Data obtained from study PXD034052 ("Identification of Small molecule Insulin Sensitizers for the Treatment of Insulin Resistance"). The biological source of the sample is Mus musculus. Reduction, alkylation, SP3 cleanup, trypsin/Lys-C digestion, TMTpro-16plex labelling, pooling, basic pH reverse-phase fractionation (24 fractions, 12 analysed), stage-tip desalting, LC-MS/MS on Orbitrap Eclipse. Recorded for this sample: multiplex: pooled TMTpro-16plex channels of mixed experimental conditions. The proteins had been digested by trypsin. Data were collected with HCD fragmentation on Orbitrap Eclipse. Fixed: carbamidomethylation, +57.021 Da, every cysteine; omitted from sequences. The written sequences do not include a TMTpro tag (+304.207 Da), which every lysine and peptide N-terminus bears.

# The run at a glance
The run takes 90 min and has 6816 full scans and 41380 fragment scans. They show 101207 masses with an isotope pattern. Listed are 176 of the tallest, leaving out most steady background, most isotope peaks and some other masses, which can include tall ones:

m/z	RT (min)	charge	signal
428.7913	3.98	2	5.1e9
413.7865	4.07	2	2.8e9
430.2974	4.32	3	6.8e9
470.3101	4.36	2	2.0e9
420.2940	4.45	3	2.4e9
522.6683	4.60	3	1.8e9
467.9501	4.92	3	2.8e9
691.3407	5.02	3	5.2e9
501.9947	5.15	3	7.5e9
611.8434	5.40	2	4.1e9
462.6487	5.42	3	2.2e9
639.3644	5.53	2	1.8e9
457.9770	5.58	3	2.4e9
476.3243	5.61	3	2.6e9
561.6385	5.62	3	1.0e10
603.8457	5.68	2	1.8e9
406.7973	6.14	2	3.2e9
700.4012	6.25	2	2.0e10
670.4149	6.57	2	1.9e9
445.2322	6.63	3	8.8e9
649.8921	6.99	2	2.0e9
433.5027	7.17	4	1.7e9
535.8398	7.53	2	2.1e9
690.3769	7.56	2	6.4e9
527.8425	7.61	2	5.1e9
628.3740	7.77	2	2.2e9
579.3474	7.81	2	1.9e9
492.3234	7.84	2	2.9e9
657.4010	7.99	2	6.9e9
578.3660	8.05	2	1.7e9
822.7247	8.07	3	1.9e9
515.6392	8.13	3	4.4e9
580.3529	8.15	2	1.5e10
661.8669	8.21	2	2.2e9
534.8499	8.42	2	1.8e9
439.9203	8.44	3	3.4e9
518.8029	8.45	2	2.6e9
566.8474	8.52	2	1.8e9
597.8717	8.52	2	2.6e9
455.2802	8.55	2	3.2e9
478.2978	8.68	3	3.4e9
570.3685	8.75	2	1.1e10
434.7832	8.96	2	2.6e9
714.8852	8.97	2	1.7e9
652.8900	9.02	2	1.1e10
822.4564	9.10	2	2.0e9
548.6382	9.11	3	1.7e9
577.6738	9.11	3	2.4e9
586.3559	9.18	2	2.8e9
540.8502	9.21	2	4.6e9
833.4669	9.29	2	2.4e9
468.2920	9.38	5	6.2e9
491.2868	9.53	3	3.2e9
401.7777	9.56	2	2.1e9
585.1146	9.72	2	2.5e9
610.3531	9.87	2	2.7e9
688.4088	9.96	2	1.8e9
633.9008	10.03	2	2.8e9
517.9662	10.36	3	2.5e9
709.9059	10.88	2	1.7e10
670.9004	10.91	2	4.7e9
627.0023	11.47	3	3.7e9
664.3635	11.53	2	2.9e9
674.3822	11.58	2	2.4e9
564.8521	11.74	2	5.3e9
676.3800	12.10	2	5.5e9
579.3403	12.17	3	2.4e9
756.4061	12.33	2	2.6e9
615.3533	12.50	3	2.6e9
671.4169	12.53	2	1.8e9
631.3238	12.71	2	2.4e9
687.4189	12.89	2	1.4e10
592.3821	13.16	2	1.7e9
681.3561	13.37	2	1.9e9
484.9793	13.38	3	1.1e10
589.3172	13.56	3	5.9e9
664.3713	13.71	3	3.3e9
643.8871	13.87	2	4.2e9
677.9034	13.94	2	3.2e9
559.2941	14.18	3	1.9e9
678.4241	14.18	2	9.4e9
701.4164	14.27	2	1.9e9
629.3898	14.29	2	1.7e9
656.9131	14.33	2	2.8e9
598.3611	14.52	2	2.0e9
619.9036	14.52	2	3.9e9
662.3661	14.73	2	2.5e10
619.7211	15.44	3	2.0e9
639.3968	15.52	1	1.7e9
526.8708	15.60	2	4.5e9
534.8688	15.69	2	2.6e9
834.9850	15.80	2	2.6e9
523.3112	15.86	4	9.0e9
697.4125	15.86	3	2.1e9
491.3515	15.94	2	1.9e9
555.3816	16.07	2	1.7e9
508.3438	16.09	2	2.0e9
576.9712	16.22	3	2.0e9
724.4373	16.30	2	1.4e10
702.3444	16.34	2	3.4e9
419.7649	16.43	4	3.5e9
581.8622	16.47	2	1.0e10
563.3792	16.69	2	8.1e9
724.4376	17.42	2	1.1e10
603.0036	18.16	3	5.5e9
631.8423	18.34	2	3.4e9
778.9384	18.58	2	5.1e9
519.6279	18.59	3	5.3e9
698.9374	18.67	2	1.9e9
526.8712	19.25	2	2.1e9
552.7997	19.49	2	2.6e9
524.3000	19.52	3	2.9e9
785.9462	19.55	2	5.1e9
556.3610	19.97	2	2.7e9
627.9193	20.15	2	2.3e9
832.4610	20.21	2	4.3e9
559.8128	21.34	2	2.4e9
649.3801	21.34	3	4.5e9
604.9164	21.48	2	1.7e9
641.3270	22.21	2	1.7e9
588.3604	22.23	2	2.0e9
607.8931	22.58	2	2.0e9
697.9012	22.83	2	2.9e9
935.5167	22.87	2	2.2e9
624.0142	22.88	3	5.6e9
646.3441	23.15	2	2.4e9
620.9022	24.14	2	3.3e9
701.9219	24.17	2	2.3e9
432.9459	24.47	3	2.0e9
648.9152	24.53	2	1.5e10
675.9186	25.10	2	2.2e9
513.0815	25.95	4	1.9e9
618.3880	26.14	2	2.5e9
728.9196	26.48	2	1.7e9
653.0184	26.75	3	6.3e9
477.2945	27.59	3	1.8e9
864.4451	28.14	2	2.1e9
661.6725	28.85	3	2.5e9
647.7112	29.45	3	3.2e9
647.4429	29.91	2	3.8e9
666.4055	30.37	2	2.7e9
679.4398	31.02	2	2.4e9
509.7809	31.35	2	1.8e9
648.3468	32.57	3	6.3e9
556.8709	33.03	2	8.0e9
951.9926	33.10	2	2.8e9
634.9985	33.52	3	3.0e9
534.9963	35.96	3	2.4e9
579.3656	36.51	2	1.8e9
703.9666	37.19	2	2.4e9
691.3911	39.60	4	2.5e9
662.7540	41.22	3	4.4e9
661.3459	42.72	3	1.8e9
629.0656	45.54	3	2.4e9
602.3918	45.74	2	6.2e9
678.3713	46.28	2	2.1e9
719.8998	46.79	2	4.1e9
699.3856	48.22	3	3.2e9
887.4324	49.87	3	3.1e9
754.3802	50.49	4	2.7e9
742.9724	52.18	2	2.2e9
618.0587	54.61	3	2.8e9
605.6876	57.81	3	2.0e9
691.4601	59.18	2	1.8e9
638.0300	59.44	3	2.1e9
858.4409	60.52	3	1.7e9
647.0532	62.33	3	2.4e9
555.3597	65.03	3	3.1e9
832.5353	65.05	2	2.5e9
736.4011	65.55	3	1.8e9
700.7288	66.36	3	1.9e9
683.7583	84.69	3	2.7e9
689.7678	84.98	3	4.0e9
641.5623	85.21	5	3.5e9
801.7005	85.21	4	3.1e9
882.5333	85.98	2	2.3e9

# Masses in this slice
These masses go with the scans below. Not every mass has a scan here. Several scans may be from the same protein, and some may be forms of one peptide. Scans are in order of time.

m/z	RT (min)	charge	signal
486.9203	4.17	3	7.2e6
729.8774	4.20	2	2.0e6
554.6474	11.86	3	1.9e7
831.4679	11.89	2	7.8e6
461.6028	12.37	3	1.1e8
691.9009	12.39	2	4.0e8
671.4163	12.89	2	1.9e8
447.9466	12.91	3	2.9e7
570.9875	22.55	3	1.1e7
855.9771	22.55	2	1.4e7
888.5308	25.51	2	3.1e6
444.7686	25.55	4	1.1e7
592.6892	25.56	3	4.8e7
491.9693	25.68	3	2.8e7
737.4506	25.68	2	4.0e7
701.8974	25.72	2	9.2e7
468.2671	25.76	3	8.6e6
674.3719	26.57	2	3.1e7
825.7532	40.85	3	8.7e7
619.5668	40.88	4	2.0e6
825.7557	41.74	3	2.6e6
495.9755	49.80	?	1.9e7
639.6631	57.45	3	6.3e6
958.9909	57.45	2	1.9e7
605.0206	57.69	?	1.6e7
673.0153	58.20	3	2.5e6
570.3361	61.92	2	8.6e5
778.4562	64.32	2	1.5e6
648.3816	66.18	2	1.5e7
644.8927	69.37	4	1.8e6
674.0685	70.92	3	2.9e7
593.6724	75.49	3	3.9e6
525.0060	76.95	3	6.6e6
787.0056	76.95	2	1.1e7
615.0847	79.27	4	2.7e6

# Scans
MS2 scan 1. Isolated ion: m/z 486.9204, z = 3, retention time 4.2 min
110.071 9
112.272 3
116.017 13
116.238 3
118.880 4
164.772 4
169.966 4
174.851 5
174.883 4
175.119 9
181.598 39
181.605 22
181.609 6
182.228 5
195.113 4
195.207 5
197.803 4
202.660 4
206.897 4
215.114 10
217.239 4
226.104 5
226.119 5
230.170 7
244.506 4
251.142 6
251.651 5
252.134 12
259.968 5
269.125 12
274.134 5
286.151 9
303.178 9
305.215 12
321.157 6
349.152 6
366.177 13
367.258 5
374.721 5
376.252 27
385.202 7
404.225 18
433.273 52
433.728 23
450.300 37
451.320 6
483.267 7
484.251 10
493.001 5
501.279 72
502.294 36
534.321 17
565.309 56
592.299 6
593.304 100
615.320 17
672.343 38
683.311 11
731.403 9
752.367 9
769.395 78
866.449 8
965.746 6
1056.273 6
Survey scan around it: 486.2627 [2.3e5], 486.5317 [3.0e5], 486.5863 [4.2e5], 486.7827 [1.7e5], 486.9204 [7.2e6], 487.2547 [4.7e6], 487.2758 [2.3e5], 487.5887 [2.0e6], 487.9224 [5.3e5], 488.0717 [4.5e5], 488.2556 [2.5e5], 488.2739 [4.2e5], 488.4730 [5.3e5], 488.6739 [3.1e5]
Peak annotations: 175.119 is y1 | 195.113 is internal-PP | 215.114 is y2-NH3 | 251.142 is y5++ | 252.134 is internal-PPG | 269.125 is internal-PGN | 286.151 is y3-NH3 | 303.178 is y3 | 305.215 is whole tag | 366.177 is internal-PPGN | 376.252 is b1 | 385.202 is y8++ | 404.225 is y4 | 433.273 is b2 | 433.728 is y9++ | 483.267 is y5-H2O | 484.251 is y5-NH3 | 501.279 is y5 | 565.309 is a3 | 593.304 is b3 | 615.320 is y6 | 672.343 is y7 | 752.367 is y8-NH3 | 769.395 is y8 | 866.449 is y9
Match: AGCPPGNPTAGR
Confidence: 99%
Source protein: Tryptophan--tRNA ligase, cytoplasmic (Wars1, P32921)

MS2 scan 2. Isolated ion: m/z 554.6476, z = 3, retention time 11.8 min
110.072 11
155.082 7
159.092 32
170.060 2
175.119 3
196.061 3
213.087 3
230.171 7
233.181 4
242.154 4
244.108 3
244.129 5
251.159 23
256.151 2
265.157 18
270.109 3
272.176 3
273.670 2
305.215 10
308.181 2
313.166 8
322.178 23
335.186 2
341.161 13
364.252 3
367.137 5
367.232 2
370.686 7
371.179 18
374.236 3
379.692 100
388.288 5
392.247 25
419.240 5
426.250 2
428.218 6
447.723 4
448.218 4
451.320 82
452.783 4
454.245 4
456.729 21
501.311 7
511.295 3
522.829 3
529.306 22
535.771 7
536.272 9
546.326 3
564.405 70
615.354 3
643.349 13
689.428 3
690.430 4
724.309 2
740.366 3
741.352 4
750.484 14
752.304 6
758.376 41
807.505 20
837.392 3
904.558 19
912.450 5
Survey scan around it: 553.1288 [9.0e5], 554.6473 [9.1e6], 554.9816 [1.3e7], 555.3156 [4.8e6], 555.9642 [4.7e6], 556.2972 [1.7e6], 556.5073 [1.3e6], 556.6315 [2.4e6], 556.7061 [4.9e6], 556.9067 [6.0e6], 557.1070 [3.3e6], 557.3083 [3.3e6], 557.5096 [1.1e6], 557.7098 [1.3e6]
Peak annotations: 110.072 is imm(H) | 155.082 is internal-PG | 159.092 is imm(W) | 213.087 is internal-DP | 244.108 is internal-GW | 256.151 is b2-H2O++ | 265.157 is b2++ | 270.109 is internal-DPG | 305.215 is whole tag | 322.178 is b3++ | 341.161 is internal-PGW | 364.252 is a1 | 367.137 is internal-HND | 367.232 is y3-NH3++ | 370.686 is b4-H2O++ | 371.179 is b4-NH3++ | 379.692 is b4++ | 392.247 is b1 | 428.218 is b5++ | 447.723 is b6-H2O++ | 448.218 is b6-NH3++ | 451.320 is y1 | 452.783 is y5++ | 454.245 is internal-PGWL | 456.729 is b6++ | 501.311 is a2 | 511.295 is b2-H2O | 529.306 is b2 | 564.405 is y2 | 615.354 is a3 | 643.349 is b3 | 740.366 is b4-H2O | 741.352 is b4-NH3 | 750.484 is y3 | 758.376 is b4 | 807.505 is y4 | 904.558 is y5 | 912.450 is b6
Match: SHNDPGWLK
Confidence: 98%
Source protein: Alpha-mannosidase 2 (Man2a1, P27046) (or a close relative)

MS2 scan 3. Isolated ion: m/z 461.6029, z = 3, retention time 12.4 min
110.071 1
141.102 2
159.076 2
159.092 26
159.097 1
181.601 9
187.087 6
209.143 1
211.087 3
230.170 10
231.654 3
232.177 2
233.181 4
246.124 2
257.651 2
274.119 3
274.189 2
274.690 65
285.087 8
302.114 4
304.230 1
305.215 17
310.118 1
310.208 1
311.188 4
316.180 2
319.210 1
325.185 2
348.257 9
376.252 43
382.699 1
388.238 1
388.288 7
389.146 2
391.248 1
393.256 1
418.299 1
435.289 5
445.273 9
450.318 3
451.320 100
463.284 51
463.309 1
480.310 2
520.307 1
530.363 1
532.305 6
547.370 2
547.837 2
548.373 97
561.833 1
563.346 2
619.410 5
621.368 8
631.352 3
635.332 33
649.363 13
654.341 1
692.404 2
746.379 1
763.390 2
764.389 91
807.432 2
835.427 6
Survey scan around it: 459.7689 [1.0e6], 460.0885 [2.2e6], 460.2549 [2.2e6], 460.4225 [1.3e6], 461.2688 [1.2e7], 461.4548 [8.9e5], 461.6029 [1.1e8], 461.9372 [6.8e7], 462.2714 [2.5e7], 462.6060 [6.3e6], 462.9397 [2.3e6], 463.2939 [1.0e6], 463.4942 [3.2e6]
Peak annotations: 159.092 is imm(W) | 246.124 is internal-SW-CO | 274.119 is internal-SW | 274.690 is y2++ | 302.114 is internal-WD | 305.215 is whole tag | 310.208 is y3++ | 348.257 is a1 | 376.252 is b1 | 389.146 is internal-SWD | 435.289 is a2 | 445.273 is b2-H2O | 451.320 is y1 | 463.284 is b2 | 530.363 is y2-H2O | 548.373 is y2 | 619.410 is y3 | 621.368 is a3 | 631.352 is b3-H2O | 649.363 is b3 | 746.379 is b4-H2O | 764.389 is b4 | 807.432 is a5 | 835.427 is b5
Match: ASWDAPK
Confidence: 99%
Source protein: a variant or close relative of MLV-related proviral Env polyprotein (P10404)

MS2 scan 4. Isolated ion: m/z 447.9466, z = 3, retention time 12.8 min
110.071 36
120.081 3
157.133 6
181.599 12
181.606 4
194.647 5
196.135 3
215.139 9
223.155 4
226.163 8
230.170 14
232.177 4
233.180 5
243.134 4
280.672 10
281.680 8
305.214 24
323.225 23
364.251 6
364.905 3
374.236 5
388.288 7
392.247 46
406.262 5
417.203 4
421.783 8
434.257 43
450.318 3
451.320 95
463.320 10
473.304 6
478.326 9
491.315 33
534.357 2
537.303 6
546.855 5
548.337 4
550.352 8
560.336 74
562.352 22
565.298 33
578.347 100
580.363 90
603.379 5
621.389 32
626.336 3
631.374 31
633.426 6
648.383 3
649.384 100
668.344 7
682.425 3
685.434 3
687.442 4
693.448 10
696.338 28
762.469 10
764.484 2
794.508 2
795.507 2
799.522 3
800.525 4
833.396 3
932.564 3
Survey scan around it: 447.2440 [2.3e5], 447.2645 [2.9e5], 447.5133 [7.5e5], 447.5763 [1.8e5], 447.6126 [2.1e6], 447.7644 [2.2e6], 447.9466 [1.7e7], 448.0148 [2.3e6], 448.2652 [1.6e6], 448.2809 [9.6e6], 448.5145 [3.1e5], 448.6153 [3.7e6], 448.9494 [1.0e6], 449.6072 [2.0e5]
Peak annotations: 215.139 is internal-LE-CO | 226.163 is y1++ | 243.134 is internal-LE | 281.680 is y2-H2O++ | 305.214 is whole tag | 364.251 is a1 | 374.236 is y4-NH3++ | 392.247 is b1 | 451.320 is y1 | 463.320 is a2 | 473.304 is b2-H2O | 491.315 is b2 | 550.352 is a3 | 560.336 is b3-H2O | 562.352 is y2-H2O | 578.347 is b3 | 580.363 is y2 | 621.389 is a4 | 631.374 is b4-H2O | 649.384 is b4 | 693.448 is y3 | 762.469 is b5 | 764.484 is y4
Match: SVSALEK
Confidence: 99%
Source protein: MLV-related proviral Env polyprotein (P10404)

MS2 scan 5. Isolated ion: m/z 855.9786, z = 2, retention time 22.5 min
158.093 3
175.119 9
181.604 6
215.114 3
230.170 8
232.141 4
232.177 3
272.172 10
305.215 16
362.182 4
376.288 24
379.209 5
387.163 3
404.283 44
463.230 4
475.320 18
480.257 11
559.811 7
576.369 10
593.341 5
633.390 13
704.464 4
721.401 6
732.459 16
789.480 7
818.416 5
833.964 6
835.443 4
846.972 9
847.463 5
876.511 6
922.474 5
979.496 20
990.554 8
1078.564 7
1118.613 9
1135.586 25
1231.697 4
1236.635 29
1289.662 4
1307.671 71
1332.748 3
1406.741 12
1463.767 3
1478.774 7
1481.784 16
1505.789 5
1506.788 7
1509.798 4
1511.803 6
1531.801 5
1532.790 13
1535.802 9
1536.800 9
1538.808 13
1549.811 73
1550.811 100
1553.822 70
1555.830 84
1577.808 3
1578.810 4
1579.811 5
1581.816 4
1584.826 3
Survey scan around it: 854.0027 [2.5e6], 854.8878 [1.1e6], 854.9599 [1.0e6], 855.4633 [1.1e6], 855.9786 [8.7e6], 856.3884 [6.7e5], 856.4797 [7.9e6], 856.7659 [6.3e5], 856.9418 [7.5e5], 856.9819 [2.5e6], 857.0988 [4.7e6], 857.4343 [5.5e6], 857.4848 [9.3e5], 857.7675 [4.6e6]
Peak annotations: 158.093 is y1-NH3 | 175.119 is y1 | 215.114 is y2-NH3 | 232.141 is y2 | 305.215 is whole tag | 362.182 is y3-NH3 | 376.288 is a1 | 379.209 is y3 | 387.163 is internal-GSNQ | 404.283 is b1 | 463.230 is y4-NH3 | 475.320 is b2 | 480.257 is y4 | 576.369 is b3 | 593.341 is y5 | 633.390 is b4 | 704.464 is a5 | 721.401 is y6 | 732.459 is b5 | 789.480 is b6 | 818.416 is y7-NH3 | 835.443 is y7 | 846.972 is p-H2O++ | 847.463 is p-NH3++ | 876.511 is b7 | 922.474 is y8 | 979.496 is y9 | 990.554 is b8 | 1078.564 is y10 | 1118.613 is b9 | 1135.586 is y11 | 1231.697 is b10 | 1236.635 is y12 | 1289.662 is y13-H2O | 1307.671 is y13 | 1332.748 is b11
Match: VATGVGSNQITFGR
Confidence: 99%
Source protein: Epsin-2 (Epn2, Q8CHU3)

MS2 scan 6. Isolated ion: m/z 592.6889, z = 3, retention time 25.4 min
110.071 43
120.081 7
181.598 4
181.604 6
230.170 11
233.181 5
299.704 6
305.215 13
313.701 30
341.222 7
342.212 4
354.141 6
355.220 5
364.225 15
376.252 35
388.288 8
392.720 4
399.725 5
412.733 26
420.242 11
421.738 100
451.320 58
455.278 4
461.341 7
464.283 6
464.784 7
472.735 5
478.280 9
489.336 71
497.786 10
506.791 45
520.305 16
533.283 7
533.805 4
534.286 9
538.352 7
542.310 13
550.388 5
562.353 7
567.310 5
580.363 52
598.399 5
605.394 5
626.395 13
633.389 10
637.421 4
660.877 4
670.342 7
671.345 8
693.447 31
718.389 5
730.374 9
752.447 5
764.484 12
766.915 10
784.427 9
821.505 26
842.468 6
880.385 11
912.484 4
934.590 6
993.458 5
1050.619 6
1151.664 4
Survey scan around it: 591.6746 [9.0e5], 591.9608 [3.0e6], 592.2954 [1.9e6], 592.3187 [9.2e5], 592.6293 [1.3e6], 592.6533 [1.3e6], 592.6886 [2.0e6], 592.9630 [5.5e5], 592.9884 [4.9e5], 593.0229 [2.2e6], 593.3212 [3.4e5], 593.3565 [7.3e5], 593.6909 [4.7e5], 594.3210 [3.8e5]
Peak annotations: 110.071 is imm(H) | 305.215 is whole tag | 313.701 is b3++ | 354.141 is internal-HTD | 355.220 is b4-H2O++ | 364.225 is b4++ | 376.252 is b1 | 412.733 is b5-H2O++ | 421.738 is b5++ | 451.320 is y1 | 461.341 is a2 | 478.280 is b6++ | 489.336 is b2 | 497.786 is b7-H2O++ | 506.791 is b7++ | 542.310 is b8++ | 562.353 is y2-H2O | 580.363 is y2 | 598.399 is a3 | 626.395 is b3 | 693.447 is y3 | 764.484 is y4 | 821.505 is y5 | 842.468 is b5 | 934.590 is y6
Match: AIHTDLGALEK
Confidence: 99%
Source protein: MLV-related proviral Env polyprotein (P10404)

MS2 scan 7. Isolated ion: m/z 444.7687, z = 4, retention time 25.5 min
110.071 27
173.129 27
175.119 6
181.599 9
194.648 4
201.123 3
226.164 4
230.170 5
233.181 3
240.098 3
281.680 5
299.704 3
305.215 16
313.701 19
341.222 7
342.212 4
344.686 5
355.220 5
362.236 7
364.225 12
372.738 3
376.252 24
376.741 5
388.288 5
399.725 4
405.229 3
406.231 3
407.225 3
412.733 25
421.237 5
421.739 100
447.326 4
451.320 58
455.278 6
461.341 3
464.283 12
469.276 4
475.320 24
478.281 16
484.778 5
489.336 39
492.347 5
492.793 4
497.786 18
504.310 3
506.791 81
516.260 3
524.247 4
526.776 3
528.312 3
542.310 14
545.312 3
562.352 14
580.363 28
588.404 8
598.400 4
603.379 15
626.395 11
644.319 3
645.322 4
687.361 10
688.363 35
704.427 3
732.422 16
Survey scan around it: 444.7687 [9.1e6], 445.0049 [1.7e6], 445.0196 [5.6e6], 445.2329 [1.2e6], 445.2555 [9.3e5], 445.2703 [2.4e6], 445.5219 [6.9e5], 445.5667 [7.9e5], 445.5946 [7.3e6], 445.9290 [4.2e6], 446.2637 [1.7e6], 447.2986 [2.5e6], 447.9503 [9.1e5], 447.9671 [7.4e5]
Same neutral mass as scan 6, at another charge and at about the same time. The peaks in common include that scan's b3++, b4++, b5++, b6++, b7++, b8++, y1 and y2.
Peak annotations: 110.071 is imm(H) | 226.164 is y1++ | 281.680 is y2-H2O++ | 305.215 is whole tag | 313.701 is b3++ | 355.220 is b4-H2O++ | 364.225 is b4++ | 376.252 is b1 | 412.733 is b5-H2O++ | 421.739 is b5++ | 451.320 is y1 | 461.341 is a2 | 469.276 is b6-H2O++ | 478.281 is b6++ | 489.336 is b2 | 497.786 is b7-H2O++ | 506.791 is b7++ | 542.310 is b8++ | 562.352 is y2-H2O | 580.363 is y2 | 598.400 is a3 | 626.395 is b3
Match: AIHTDLGALEK
Confidence: 99%
Source protein: MLV-related proviral Env polyprotein (P10404)

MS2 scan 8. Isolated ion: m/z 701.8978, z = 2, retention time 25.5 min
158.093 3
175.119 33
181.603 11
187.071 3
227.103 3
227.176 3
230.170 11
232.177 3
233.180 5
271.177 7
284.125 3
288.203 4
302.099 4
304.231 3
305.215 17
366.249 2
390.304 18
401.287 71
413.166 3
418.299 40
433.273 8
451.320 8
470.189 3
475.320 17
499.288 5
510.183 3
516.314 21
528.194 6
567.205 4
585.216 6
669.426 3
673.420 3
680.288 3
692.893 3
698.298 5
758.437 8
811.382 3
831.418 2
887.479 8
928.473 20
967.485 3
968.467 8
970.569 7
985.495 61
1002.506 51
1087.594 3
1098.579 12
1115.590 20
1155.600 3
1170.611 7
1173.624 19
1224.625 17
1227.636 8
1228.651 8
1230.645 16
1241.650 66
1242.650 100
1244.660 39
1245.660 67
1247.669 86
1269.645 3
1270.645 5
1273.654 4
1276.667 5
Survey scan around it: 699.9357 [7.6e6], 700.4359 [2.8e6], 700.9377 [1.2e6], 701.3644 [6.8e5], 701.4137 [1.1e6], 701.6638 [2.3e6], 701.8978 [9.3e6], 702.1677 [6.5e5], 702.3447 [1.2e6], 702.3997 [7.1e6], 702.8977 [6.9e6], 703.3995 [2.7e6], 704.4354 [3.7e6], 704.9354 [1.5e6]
Peak annotations: 158.093 is y1-NH3 | 175.119 is y1 | 187.071 is internal-EG | 227.103 is internal-PE | 227.176 is internal-LI | 271.177 is y2-NH3 | 284.125 is internal-GPE | 288.203 is y2 | 302.099 is internal-GED | 305.215 is whole tag | 390.304 is a1 | 401.287 is y3 | 413.166 is internal-PEGE | 418.299 is b1 | 475.320 is b2 | 499.288 is y4-NH3 | 516.314 is y4 | 528.194 is internal-PEGED | 692.893 is p-H2O++ | 758.437 is b5 | 831.418 is y7 | 887.479 is b6 | 928.473 is y8 | 967.485 is y9-H2O | 968.467 is y9-NH3 | 985.495 is y9 | 1002.506 is b7 | 1087.594 is a8 | 1115.590 is b8
Match: LGPEGEDLIR
Confidence: 99%
Source protein: Neutral amino acid transporter A (Slc1a4, O35874)

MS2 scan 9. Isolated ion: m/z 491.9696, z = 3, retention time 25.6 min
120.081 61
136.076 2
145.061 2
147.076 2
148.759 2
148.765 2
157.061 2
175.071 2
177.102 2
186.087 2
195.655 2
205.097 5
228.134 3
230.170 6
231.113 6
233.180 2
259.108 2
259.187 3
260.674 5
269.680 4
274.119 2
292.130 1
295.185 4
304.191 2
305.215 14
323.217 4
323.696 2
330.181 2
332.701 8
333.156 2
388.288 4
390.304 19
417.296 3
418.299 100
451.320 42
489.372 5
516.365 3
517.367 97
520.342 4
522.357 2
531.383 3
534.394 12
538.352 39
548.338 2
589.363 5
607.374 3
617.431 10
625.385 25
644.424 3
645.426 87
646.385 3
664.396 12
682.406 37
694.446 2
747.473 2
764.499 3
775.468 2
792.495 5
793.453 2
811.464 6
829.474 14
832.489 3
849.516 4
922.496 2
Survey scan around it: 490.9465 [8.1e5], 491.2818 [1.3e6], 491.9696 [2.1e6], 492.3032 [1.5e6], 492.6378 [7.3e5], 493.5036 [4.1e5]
Peak annotations: 120.081 is imm(F) | 145.061 is internal-GS | 147.076 is internal-SS-CO | 157.061 is internal-SS-H2O | 175.071 is internal-SS | 177.102 is internal-FG-CO | 205.097 is internal-FG | 228.134 is internal-VQ | 260.674 is y2-H2O++ | 269.680 is y2++ | 274.119 is internal-FGS-H2O | 292.130 is internal-FGS | 304.191 is y3-H2O++ | 305.215 is whole tag | 332.701 is y4-H2O++ | 333.156 is internal-QFG | 390.304 is a1 | 418.299 is b1 | 451.320 is y1 | 489.372 is a2 | 517.367 is b2 | 520.342 is y2-H2O | 538.352 is y2 | 607.374 is y3-H2O | 617.431 is a3 | 625.385 is y3 | 645.426 is b3 | 664.396 is y4-H2O | 682.406 is y4 | 764.499 is a4 | 775.468 is b4-NH3 | 792.495 is b4 | 811.464 is y5-H2O | 829.474 is y5 | 832.489 is b5-NH3 | 849.516 is b5
Match: IVQFGSSK
Confidence: 99%
Source protein: Tryptophan--tRNA ligase, cytoplasmic (Wars1, P32921)

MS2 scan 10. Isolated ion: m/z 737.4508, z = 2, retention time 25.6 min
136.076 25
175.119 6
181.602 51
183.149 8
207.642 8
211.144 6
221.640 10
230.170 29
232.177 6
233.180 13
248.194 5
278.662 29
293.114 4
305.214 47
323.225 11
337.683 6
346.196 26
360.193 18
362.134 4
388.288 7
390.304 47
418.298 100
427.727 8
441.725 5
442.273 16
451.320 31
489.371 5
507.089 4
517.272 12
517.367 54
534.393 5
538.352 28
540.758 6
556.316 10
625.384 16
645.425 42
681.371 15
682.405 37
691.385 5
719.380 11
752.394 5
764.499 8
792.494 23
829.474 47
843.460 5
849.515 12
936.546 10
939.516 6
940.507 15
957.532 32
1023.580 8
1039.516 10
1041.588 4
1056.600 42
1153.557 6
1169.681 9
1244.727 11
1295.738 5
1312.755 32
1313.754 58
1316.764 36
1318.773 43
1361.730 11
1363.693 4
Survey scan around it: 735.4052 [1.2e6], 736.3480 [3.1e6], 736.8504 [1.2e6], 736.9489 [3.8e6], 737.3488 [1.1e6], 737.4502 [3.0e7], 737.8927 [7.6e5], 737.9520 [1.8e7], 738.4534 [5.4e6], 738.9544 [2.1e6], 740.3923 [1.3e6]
Same neutral mass as scan 9, at another charge and at about the same time. Shared peaks include scan 9's b3, b4, b5, y1, y2, y3, y4 and y5.
Peak annotations: 305.214 is whole tag | 390.304 is a1 | 418.298 is b1 | 451.320 is y1 | 489.371 is a2 | 517.367 is b2 | 538.352 is y2 | 625.384 is y3 | 645.425 is b3 | 682.405 is y4 | 764.499 is a4 | 792.494 is b4 | 829.474 is y5 | 849.515 is b5 | 936.546 is b6 | 939.516 is y6-H2O | 940.507 is y6-NH3 | 957.532 is y6 | 1023.580 is b7 | 1056.600 is y7
Match: IVQFGSSK
Confidence: 99%
Source protein: Tryptophan--tRNA ligase, cytoplasmic (Wars1, P32921)

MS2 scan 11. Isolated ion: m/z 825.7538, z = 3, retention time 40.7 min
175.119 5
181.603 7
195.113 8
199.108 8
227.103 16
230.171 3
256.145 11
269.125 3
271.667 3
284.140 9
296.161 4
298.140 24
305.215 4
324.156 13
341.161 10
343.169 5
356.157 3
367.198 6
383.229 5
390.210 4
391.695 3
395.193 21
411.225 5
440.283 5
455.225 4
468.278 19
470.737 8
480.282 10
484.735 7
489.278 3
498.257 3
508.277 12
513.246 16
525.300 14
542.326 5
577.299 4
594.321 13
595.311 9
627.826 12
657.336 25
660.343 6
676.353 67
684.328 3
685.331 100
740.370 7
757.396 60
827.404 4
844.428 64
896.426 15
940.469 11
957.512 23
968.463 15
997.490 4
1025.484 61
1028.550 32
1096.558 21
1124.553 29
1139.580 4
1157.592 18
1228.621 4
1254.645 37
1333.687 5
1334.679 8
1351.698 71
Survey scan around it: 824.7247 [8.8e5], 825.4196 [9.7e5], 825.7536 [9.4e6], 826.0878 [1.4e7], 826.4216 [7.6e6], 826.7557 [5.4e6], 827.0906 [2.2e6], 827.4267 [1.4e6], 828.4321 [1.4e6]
Peak annotations: 175.119 is y1 | 195.113 is internal-PP | 199.108 is internal-PE-CO | 227.103 is internal-PE | 256.145 is internal-PW-CO | 269.125 is internal-PGN | 284.140 is internal-PW | 298.140 is internal-PEA | 305.215 is whole tag | 324.156 is internal-PPE | 341.161 is internal-PWG | 356.157 is internal-SPGN | 390.210 is y3 | 395.193 is internal-PPEA | 411.225 is internal-PEAI | 440.283 is a1 | 468.278 is b1 | 489.278 is y4 | 498.257 is internal-PEAIS | 508.277 is internal-PPEAI | 525.300 is b2 | 595.311 is internal-PPEAIS | 627.826 is y12++ | 657.336 is a3 | 660.343 is y6 | 676.353 is y13++ | 685.331 is b3 | 740.370 is y7-NH3 | 757.396 is y7 | 827.404 is y8-NH3 | 844.428 is y8 | 940.469 is a5 | 957.512 is y9 | 968.463 is b5 | 997.490 is a6 | 1025.484 is b6 | 1028.550 is y10 | 1096.558 is a7 | 1124.553 is b7 | 1139.580 is y11-H2O | 1157.592 is y11 | 1254.645 is y12 | 1333.687 is y13-H2O | 1334.679 is y13-NH3 | 1351.698 is y13
Match: YGCPWGVPPEAISPGNVQSR
Confidence: 99%
Source protein: Alpha-mannosidase 2 (Man2a1, P27046)

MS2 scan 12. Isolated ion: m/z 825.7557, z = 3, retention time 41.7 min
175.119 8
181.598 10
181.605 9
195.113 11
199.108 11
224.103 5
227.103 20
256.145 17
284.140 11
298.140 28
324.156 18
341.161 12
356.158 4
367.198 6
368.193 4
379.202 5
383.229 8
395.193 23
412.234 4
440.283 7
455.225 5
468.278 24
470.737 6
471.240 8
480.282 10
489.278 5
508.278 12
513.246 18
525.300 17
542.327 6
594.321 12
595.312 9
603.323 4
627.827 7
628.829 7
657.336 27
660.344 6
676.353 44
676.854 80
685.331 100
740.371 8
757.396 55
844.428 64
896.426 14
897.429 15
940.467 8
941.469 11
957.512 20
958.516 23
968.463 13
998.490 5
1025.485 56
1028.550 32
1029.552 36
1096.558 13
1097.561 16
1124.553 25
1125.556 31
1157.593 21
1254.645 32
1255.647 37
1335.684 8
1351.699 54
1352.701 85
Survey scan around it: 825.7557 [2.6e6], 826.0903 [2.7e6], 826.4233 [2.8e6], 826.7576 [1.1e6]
Same precursor as scan 11. Recurring here: that scan's y8, y9, y10, y11, y12, y12++, y13 and y13++.
Peak annotations: 175.119 is y1 | 195.113 is internal-PP | 199.108 is internal-PE-CO | 227.103 is internal-PE | 256.145 is internal-PW-CO | 284.140 is internal-PW | 298.140 is internal-PEA | 324.156 is internal-PPE | 341.161 is internal-PWG | 356.158 is internal-SPGN | 368.193 is internal-PGNV | 379.202 is y7++ | 395.193 is internal-PPEA | 440.283 is a1 | 468.278 is b1 | 489.278 is y4 | 508.278 is internal-PPEAI | 525.300 is b2 | 595.312 is internal-PPEAIS | 603.323 is y5 | 627.827 is y12++ | 657.336 is a3 | 660.344 is y6 | 676.353 is y13++ | 685.331 is b3 | 740.371 is y7-NH3 | 757.396 is y7 | 844.428 is y8 | 940.467 is a5 | 957.512 is y9 | 958.516 is y9 isotope | 968.463 is b5 | 1025.485 is b6 | 1028.550 is y10 | 1029.552 is y10 isotope | 1096.558 is a7 | 1097.561 is a7 isotope | 1124.553 is b7 | 1125.556 is b7 isotope | 1157.593 is y11 | 1254.645 is y12 | 1255.647 is y12 isotope | 1351.699 is y13 | 1352.701 is y13 isotope
Match: YGCPWGVPPEAISPGNVQSR
Confidence: 99%
Source protein: Alpha-mannosidase 2 (Man2a1, P27046)

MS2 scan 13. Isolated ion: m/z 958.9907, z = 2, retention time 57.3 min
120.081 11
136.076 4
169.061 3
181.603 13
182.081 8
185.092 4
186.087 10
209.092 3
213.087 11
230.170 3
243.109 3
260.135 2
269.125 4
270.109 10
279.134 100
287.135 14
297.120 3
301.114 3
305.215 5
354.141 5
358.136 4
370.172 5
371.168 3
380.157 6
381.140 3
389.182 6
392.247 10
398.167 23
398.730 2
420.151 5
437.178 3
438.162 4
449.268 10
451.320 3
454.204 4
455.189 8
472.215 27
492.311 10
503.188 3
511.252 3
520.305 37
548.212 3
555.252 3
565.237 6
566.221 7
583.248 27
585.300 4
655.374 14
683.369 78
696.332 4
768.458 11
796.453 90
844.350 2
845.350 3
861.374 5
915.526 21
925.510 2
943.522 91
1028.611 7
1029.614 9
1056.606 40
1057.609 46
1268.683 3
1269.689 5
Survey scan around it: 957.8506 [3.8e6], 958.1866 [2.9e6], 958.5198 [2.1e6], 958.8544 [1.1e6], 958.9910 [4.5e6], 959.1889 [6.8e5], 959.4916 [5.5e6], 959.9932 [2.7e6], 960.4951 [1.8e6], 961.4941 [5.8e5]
Peak annotations: 120.081 is imm(F) | 136.076 is imm(Y) | 182.081 is y1 | 185.092 is internal-PD-CO | 186.087 is internal-GQ | 213.087 is internal-PD | 243.109 is internal-GQG | 270.109 is internal-PDG | 279.134 is y2 | 301.114 is internal-DGQ | 305.215 is whole tag | 358.136 is internal-DGQG | 371.168 is internal-GQGQ | 389.182 is y3-H2O | 392.247 is b1 | 398.167 is internal-PDGQ | 449.268 is b2 | 455.189 is internal-PDGQG | 492.311 is a3 | 520.305 is b3 | 583.248 is internal-PDGQGQ | 655.374 is a4 | 683.369 is b4 | 768.458 is a5 | 796.453 is b5 | 844.350 is y8-NH3 | 861.374 is y8 | 915.526 is a6 | 925.510 is b6-H2O | 943.522 is b6 | 1028.611 is a7 | 1056.606 is b7 | 1057.609 is b7 isotope | 1268.683 is b9
Match: SGAYLFLPDGQGQPY
Confidence: 99%
Source protein: Alpha-mannosidase 2 (Man2a1, P27046)

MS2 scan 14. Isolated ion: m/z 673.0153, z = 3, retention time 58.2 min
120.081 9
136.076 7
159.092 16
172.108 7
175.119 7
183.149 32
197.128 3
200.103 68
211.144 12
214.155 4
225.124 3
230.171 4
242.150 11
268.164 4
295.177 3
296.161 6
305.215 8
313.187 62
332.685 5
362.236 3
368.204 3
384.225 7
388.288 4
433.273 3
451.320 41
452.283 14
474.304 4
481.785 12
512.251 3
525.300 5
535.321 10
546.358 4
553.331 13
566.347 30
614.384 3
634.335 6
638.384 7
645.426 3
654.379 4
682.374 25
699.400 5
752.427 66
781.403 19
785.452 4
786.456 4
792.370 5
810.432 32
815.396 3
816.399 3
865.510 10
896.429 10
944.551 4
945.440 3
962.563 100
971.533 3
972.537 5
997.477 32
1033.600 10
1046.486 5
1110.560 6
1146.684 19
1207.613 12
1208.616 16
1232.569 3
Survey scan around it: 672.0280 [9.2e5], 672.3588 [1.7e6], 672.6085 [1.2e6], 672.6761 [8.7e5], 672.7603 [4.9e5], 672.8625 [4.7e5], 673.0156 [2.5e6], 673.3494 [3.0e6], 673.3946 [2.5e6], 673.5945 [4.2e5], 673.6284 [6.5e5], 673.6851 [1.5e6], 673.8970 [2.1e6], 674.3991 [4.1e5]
Peak annotations: 120.081 is imm(F) | 175.119 is y1 | 305.215 is whole tag | 452.283 is b1 | 474.304 is y4 | 535.321 is b2-H2O | 553.331 is b2 | 634.335 is y5 | 654.379 is a3 | 682.374 is b3 | 781.403 is y6 | 810.432 is b4 | 896.429 is y7 | 997.477 is y8 | 1110.560 is y9 | 1207.613 is y10 | 1208.616 is y10 isotope
Match: FTEQPITDFCSVIR
Confidence: 90%
Source protein: Zinc finger protein 277 (Znf277, E9Q6D6)
Looks chimeric with: GYLFWTEWGHYPR, charge 3, m/z 672.68; its peaks: 525.300 is b2 | 638.384 is b3 | 785.452 is b4 | 815.396 is y6 | 971.533 is b5

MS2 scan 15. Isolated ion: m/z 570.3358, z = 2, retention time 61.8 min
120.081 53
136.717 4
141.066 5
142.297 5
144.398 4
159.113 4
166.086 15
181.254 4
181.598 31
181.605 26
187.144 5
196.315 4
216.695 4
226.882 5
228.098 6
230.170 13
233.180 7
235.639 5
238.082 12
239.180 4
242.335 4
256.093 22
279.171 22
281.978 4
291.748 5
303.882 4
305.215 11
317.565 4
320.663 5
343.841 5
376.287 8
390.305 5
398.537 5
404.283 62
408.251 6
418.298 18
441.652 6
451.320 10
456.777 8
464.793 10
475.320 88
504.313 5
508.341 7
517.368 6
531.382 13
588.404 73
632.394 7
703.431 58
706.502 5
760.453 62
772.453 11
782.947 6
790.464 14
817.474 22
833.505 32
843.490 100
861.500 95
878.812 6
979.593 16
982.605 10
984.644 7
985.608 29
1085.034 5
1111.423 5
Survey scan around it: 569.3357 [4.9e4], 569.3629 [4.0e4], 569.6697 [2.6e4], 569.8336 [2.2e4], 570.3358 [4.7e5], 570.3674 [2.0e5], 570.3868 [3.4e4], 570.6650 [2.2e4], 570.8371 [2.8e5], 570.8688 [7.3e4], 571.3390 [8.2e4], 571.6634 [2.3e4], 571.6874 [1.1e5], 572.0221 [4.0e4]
Peak annotations: 120.081 is imm(F) | 279.171 is y2 | 305.215 is whole tag | 390.305 is a1 | 418.298 is b1 | 531.382 is b2 | 588.404 is b3 | 703.431 is b4 | 772.453 is b5-H2O | 790.464 is b5 | 833.505 is a6 | 843.490 is b6-H2O | 861.500 is b6
Match: IIGDSAFL
Confidence: 99%
Source protein: Alpha-mannosidase 2 (Man2a1, P27046)

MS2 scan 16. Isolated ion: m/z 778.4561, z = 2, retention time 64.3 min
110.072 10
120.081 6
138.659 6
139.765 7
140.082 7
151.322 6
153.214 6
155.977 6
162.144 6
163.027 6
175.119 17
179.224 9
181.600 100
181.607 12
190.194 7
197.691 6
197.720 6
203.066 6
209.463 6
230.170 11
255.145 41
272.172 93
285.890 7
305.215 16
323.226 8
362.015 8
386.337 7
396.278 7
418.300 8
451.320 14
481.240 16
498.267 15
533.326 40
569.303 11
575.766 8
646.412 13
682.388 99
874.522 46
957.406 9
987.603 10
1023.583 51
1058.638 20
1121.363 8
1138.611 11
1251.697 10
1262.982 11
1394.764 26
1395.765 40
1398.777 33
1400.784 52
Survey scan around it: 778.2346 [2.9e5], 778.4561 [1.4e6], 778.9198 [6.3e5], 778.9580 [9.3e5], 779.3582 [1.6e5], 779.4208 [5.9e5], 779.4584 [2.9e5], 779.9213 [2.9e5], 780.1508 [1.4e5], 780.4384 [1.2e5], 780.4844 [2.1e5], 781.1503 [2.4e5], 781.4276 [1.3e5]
Peak annotations: 175.119 is y1 | 255.145 is y2-NH3 | 272.172 is y2 | 305.215 is whole tag | 418.300 is b1 | 481.240 is y4-NH3 | 498.267 is y4 | 533.326 is b2 | 569.303 is y5 | 646.412 is b3 | 682.388 is y6 | 874.522 is b5 | 987.603 is b6 | 1023.583 is y9 | 1058.638 is b7 | 1138.611 is y10
Match: LDLLDLAPEPR
Confidence: 99%
Source protein: Beta-1,4 N-acetylgalactosaminyltransferase 1 (B4galnt1, Q09200)

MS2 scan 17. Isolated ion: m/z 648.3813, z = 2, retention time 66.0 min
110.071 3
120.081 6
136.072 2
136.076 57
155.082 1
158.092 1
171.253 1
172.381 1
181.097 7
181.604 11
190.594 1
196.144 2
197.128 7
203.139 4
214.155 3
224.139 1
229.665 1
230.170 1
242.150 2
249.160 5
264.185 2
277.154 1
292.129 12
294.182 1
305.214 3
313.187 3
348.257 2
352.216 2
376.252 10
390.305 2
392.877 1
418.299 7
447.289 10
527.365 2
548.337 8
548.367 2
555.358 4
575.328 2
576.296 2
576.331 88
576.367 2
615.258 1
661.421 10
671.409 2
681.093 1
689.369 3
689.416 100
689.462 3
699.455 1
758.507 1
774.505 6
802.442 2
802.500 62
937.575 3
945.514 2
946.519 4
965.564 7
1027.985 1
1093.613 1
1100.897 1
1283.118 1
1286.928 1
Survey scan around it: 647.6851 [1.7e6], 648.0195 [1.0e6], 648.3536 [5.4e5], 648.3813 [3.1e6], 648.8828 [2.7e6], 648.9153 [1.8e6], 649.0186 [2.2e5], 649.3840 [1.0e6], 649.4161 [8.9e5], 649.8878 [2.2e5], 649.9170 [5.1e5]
Peak annotations: 136.076 is imm(Y) | 203.139 is y2 | 214.155 is internal-QL-CO | 242.150 is internal-QL | 249.160 is internal-LY-CO | 277.154 is internal-LY | 292.129 is internal-YQ | 305.214 is whole tag | 313.187 is y3-H2O | 348.257 is a1 | 376.252 is b1 | 447.289 is b2 | 548.337 is a3 | 576.331 is b3 | 661.421 is a4 | 671.409 is b4-H2O | 689.416 is b4 | 774.505 is a5 | 802.500 is b5 | 937.575 is a6 | 965.564 is b6 | 1093.613 is b7
Match: AAEILYQLA
Confidence: 99%
Source protein: Alpha-mannosidase 2 (Man2a1, P27046)

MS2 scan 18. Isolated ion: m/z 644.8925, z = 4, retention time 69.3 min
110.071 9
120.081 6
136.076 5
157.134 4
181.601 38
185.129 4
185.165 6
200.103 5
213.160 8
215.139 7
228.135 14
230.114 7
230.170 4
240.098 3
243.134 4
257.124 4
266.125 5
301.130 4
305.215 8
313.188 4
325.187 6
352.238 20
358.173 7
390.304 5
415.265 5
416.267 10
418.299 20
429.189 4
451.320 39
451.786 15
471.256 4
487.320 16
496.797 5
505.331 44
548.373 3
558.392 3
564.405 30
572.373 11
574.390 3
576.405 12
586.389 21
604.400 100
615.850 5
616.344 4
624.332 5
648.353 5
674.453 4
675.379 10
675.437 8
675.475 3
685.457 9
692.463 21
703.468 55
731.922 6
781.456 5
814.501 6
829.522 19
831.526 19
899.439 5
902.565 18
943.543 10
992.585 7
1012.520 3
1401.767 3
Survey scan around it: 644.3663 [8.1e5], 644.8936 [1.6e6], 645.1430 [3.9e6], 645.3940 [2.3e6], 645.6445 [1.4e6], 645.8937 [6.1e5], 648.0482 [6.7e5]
Peak annotations: 110.071 is imm(H) | 136.076 is imm(Y) | 157.134 is internal-AL-CO | 185.129 is internal-AL | 185.165 is internal-LV-CO | 200.103 is internal-QA | 213.160 is internal-LV | 215.139 is internal-LT | 228.135 is internal-VQ | 230.114 is internal-TQ | 257.124 is internal-QQ | 266.125 is internal-HQ | 301.130 is internal-YH | 305.215 is whole tag | 313.188 is internal-QAL | 358.173 is internal-TQQ | 390.304 is a1 | 415.265 is y4++ | 418.299 is b1 | 429.189 is internal-QYH | 451.320 is y1 | 471.256 is internal-LTQQ | 487.320 is b2-H2O | 496.797 is y5++ | 505.331 is b2 | 564.405 is y2 | 576.405 is a3 | 586.389 is b3-H2O | 604.400 is b3 | 616.344 is y7-NH3++ | 674.453 is y3-H2O | 675.379 is y8++ | 675.437 is y3-NH3 | 675.475 is a4 | 685.457 is b4-H2O | 692.463 is y3 | 703.468 is b4 | 731.922 is y9++ | 781.456 is y10++ | 814.501 is b5-NH3 | 829.522 is y4 | 831.526 is b5 | 902.565 is b6 | 992.585 is y5
Match: ISVVQALVLTQQYHQLK
Confidence: 99%
Source protein: MLV-related proviral Env polyprotein (P10404)

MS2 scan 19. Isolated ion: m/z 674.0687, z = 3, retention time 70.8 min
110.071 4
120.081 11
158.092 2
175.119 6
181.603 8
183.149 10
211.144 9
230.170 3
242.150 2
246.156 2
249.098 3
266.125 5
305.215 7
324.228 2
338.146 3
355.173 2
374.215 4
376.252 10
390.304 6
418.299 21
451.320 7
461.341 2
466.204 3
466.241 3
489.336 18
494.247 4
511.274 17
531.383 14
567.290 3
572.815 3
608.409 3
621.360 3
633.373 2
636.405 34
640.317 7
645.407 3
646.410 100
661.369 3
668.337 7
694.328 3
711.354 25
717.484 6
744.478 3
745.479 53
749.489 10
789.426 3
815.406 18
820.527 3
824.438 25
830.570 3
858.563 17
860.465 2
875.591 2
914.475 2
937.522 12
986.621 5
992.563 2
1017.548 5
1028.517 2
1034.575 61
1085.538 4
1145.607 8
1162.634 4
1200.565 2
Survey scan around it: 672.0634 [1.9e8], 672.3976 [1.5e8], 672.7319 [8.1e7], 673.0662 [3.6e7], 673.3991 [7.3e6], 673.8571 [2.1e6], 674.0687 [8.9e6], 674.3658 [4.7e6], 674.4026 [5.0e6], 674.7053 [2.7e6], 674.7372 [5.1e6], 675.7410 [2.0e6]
Peak annotations: 110.071 is imm(H) | 158.092 is y1-NH3 | 175.119 is y1 | 183.149 is internal-PL-CO | 211.144 is internal-PL | 242.150 is internal-LQ | 246.156 is y2 | 266.125 is internal-HQ | 305.215 is whole tag | 324.228 is internal-PLI | 338.146 is internal-AEH | 374.215 is y3 | 390.304 is a1 | 418.299 is b1 | 466.204 is internal-AEHQ | 494.247 is y4-NH3 | 511.274 is y4 | 531.383 is b2 | 572.815 is y10-H2O++ | 640.317 is y5 | 646.410 is b3 | 661.369 is internal-PLIAEH | 694.328 is y6-NH3 | 711.354 is y6 | 717.484 is a4 | 745.479 is b4 | 824.438 is y7 | 830.570 is a5 | 858.563 is b5 | 937.522 is y8 | 986.621 is b6 | 1017.548 is y9-NH3 | 1034.575 is y9 | 1145.607 is y10-NH3 | 1162.634 is y10
Match: LIDVLQPLIAEHQAR
Confidence: 99%
Source protein: Tryptophan--tRNA ligase, cytoplasmic (Wars1, P32921)

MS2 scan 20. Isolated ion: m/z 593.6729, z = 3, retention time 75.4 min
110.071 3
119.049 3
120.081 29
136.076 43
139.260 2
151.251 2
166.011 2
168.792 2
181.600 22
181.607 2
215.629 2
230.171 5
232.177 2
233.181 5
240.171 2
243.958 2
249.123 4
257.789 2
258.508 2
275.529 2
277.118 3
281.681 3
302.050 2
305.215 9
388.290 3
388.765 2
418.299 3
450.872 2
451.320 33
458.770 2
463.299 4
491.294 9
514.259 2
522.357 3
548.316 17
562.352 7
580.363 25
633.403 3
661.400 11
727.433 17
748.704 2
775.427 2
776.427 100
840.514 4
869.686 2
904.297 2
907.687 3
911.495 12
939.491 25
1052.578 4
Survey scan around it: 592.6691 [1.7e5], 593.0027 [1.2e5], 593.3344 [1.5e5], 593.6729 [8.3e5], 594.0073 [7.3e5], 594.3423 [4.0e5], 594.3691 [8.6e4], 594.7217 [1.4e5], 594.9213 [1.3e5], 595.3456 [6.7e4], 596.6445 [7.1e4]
Peak annotations: 120.081 is imm(F) | 136.076 is imm(Y) | 249.123 is internal-FE-CO | 277.118 is internal-FE | 281.681 is y2-H2O++ | 305.215 is whole tag | 451.320 is y1 | 463.299 is a1 | 491.294 is b1 | 548.316 is b2 | 562.352 is y2-H2O | 580.363 is y2 | 633.403 is a3 | 661.400 is b3 | 727.433 is y3 | 776.427 is b4 | 840.514 is y4 | 911.495 is a5 | 939.491 is b5 | 1052.578 is b6
Match: WGLDYLFEK
Confidence: 99%
Source protein: Thiopurine S-methyltransferase (Tpmt, O55060)

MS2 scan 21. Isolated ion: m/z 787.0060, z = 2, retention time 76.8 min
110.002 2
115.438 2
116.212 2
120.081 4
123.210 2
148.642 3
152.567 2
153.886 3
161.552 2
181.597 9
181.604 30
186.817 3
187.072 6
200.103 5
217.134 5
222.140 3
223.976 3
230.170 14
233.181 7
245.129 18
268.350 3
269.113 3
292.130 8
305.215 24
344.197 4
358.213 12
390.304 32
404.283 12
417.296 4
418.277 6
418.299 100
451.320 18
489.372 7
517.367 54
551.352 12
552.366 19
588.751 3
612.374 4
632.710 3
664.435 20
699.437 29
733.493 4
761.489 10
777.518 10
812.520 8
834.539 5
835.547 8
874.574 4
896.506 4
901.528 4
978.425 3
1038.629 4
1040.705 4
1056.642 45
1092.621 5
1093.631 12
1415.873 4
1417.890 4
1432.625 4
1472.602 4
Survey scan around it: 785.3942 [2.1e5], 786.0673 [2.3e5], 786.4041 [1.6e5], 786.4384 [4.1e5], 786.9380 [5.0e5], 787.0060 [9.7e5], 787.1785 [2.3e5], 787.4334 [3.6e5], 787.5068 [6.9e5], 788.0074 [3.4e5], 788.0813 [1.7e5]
Peak annotations: 120.081 is imm(F) | 217.134 is internal-PF-CO | 245.129 is internal-PF | 305.215 is whole tag | 344.197 is internal-VPF | 358.213 is internal-PFI | 390.304 is a1 | 418.299 is b1 | 451.320 is y1 | 489.372 is a2 | 517.367 is b2 | 552.366 is y2 | 699.437 is y3 | 733.493 is a4 | 761.489 is b4 | 812.520 is y4 | 874.574 is b5 | 1038.629 is y6-H2O | 1056.642 is y6
Match: LVPFIFTK
Confidence: 99%
Source protein: Tryptophan--tRNA ligase, cytoplasmic (Wars1, P32921)

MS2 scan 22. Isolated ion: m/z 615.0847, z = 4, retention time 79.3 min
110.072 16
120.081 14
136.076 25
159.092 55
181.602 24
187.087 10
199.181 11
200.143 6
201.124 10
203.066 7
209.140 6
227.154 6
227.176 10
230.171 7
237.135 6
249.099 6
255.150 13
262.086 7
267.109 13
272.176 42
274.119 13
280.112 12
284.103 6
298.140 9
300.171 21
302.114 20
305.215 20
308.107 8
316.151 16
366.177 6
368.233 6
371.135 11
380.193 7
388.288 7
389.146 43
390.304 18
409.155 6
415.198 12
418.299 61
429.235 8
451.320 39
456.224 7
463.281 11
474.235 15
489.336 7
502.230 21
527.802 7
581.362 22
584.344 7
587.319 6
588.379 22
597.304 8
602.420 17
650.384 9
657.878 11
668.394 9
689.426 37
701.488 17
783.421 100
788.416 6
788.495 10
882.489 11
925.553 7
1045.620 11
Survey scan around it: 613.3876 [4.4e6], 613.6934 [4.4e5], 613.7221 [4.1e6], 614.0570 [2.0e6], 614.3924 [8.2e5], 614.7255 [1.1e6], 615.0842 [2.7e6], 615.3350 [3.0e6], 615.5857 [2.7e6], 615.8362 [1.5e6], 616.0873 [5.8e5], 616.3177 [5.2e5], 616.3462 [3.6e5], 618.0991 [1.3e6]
Peak annotations: 110.072 is imm(H) | 120.081 is imm(F) | 136.076 is imm(Y) | 201.124 is internal-VT | 203.066 is internal-SD | 209.140 is internal-HV-CO | 237.135 is internal-HV | 249.099 is internal-EH-H2O | 262.086 is internal-TC | 267.109 is internal-EH | 280.112 is internal-CF-CO | 298.140 is internal-DVT-H2O | 305.215 is whole tag | 308.107 is internal-CF | 316.151 is internal-DVT | 366.177 is internal-EHV | 380.193 is internal-LEH | 390.304 is a1 | 409.155 is internal-TCF | 418.299 is b1 | 451.320 is y1 | 463.281 is y5++ | 527.802 is y6++ | 581.362 is b2 | 584.344 is y7++ | 588.379 is y2 | 650.384 is b3-H2O | 657.878 is y8++ | 668.394 is b3 | 689.426 is y3 | 783.421 is b4 | 788.416 is y10++ | 788.495 is y4 | 882.489 is b5 | 925.553 is y5
Match: IYSDVTCFLEHVTHK
Confidence: 99%
Source protein: Alpha-mannosidase 2 (Man2a1, P27046)

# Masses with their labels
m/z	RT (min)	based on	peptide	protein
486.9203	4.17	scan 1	AGCPPGNPTAGR	Wars1
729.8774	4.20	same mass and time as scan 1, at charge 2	AGCPPGNPTAGR	Wars1
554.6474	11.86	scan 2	SHNDPGWLK	Man2a1 (or a close relative)
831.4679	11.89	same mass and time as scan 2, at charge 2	SHNDPGWLK	Man2a1 (or a close relative)
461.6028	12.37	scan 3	ASWDAPK	a variant or close relative of MLV-related proviral Env polyprotein (P10404)
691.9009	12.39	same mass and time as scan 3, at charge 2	ASWDAPK	a variant or close relative of MLV-related proviral Env polyprotein (P10404)
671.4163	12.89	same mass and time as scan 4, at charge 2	SVSALEK	MLV-related proviral Env polyprotein (P10404)
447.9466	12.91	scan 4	SVSALEK	MLV-related proviral Env polyprotein (P10404)
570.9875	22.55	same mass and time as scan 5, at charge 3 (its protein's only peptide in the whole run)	VATGVGSNQITFGR	Epn2 (rests on one peptide)
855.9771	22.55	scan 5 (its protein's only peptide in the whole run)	VATGVGSNQITFGR	Epn2 (rests on one peptide)
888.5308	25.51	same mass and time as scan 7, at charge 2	AIHTDLGALEK	MLV-related proviral Env polyprotein (P10404)
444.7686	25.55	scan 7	AIHTDLGALEK	MLV-related proviral Env polyprotein (P10404)
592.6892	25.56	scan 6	AIHTDLGALEK	MLV-related proviral Env polyprotein (P10404)
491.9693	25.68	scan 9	IVQFGSSK	Wars1
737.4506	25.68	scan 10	IVQFGSSK	Wars1
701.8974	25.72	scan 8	LGPEGEDLIR	Slc1a4
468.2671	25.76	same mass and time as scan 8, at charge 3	LGPEGEDLIR	Slc1a4
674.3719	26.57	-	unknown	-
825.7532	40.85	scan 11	YGCPWGVPPEAISPGNVQSR	Man2a1
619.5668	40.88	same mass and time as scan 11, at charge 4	YGCPWGVPPEAISPGNVQSR	Man2a1
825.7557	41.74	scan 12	YGCPWGVPPEAISPGNVQSR	Man2a1
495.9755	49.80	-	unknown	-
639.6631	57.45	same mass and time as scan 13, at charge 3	SGAYLFLPDGQGQPY	Man2a1
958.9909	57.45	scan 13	SGAYLFLPDGQGQPY	Man2a1
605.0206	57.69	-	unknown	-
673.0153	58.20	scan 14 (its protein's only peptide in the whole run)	FTEQPITDFCSVIR	Znf277 (rests on one peptide)
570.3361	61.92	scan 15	IIGDSAFL	Man2a1
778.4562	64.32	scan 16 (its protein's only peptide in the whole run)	LDLLDLAPEPR	B4galnt1 (rests on one peptide)
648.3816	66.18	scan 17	AAEILYQLA	Man2a1
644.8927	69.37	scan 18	ISVVQALVLTQQYHQLK	MLV-related proviral Env polyprotein (P10404)
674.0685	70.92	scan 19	LIDVLQPLIAEHQAR	Wars1
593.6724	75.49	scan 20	WGLDYLFEK	Tpmt
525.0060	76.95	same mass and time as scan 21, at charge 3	LVPFIFTK	Wars1
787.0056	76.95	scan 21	LVPFIFTK	Wars1
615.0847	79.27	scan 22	IYSDVTCFLEHVTHK	Man2a1

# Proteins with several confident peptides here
- Scans 1, 9, 10, 19 and 21: 4 peptides of Tryptophan--tRNA ligase, cytoplasmic (Wars1, P32921). These scans cover residues 64-75, 108-115, 178-185 and 438-452 of its 481 residues.
- Scans 2, 11, 12, 13, 15, 17 and 22: 6 peptides of Alpha-mannosidase 2 (Man2a1, P27046). These scans cover residues 173-181, 379-398, 526-534, 597-604, 806-820 and 835-849 of its 1150 residues. 1 of the peptides could also come from a close relative.
- Scans 3, 4, 6, 7 and 18: 4 peptides of MLV-related proviral Env polyprotein (P10404) or of its close relatives.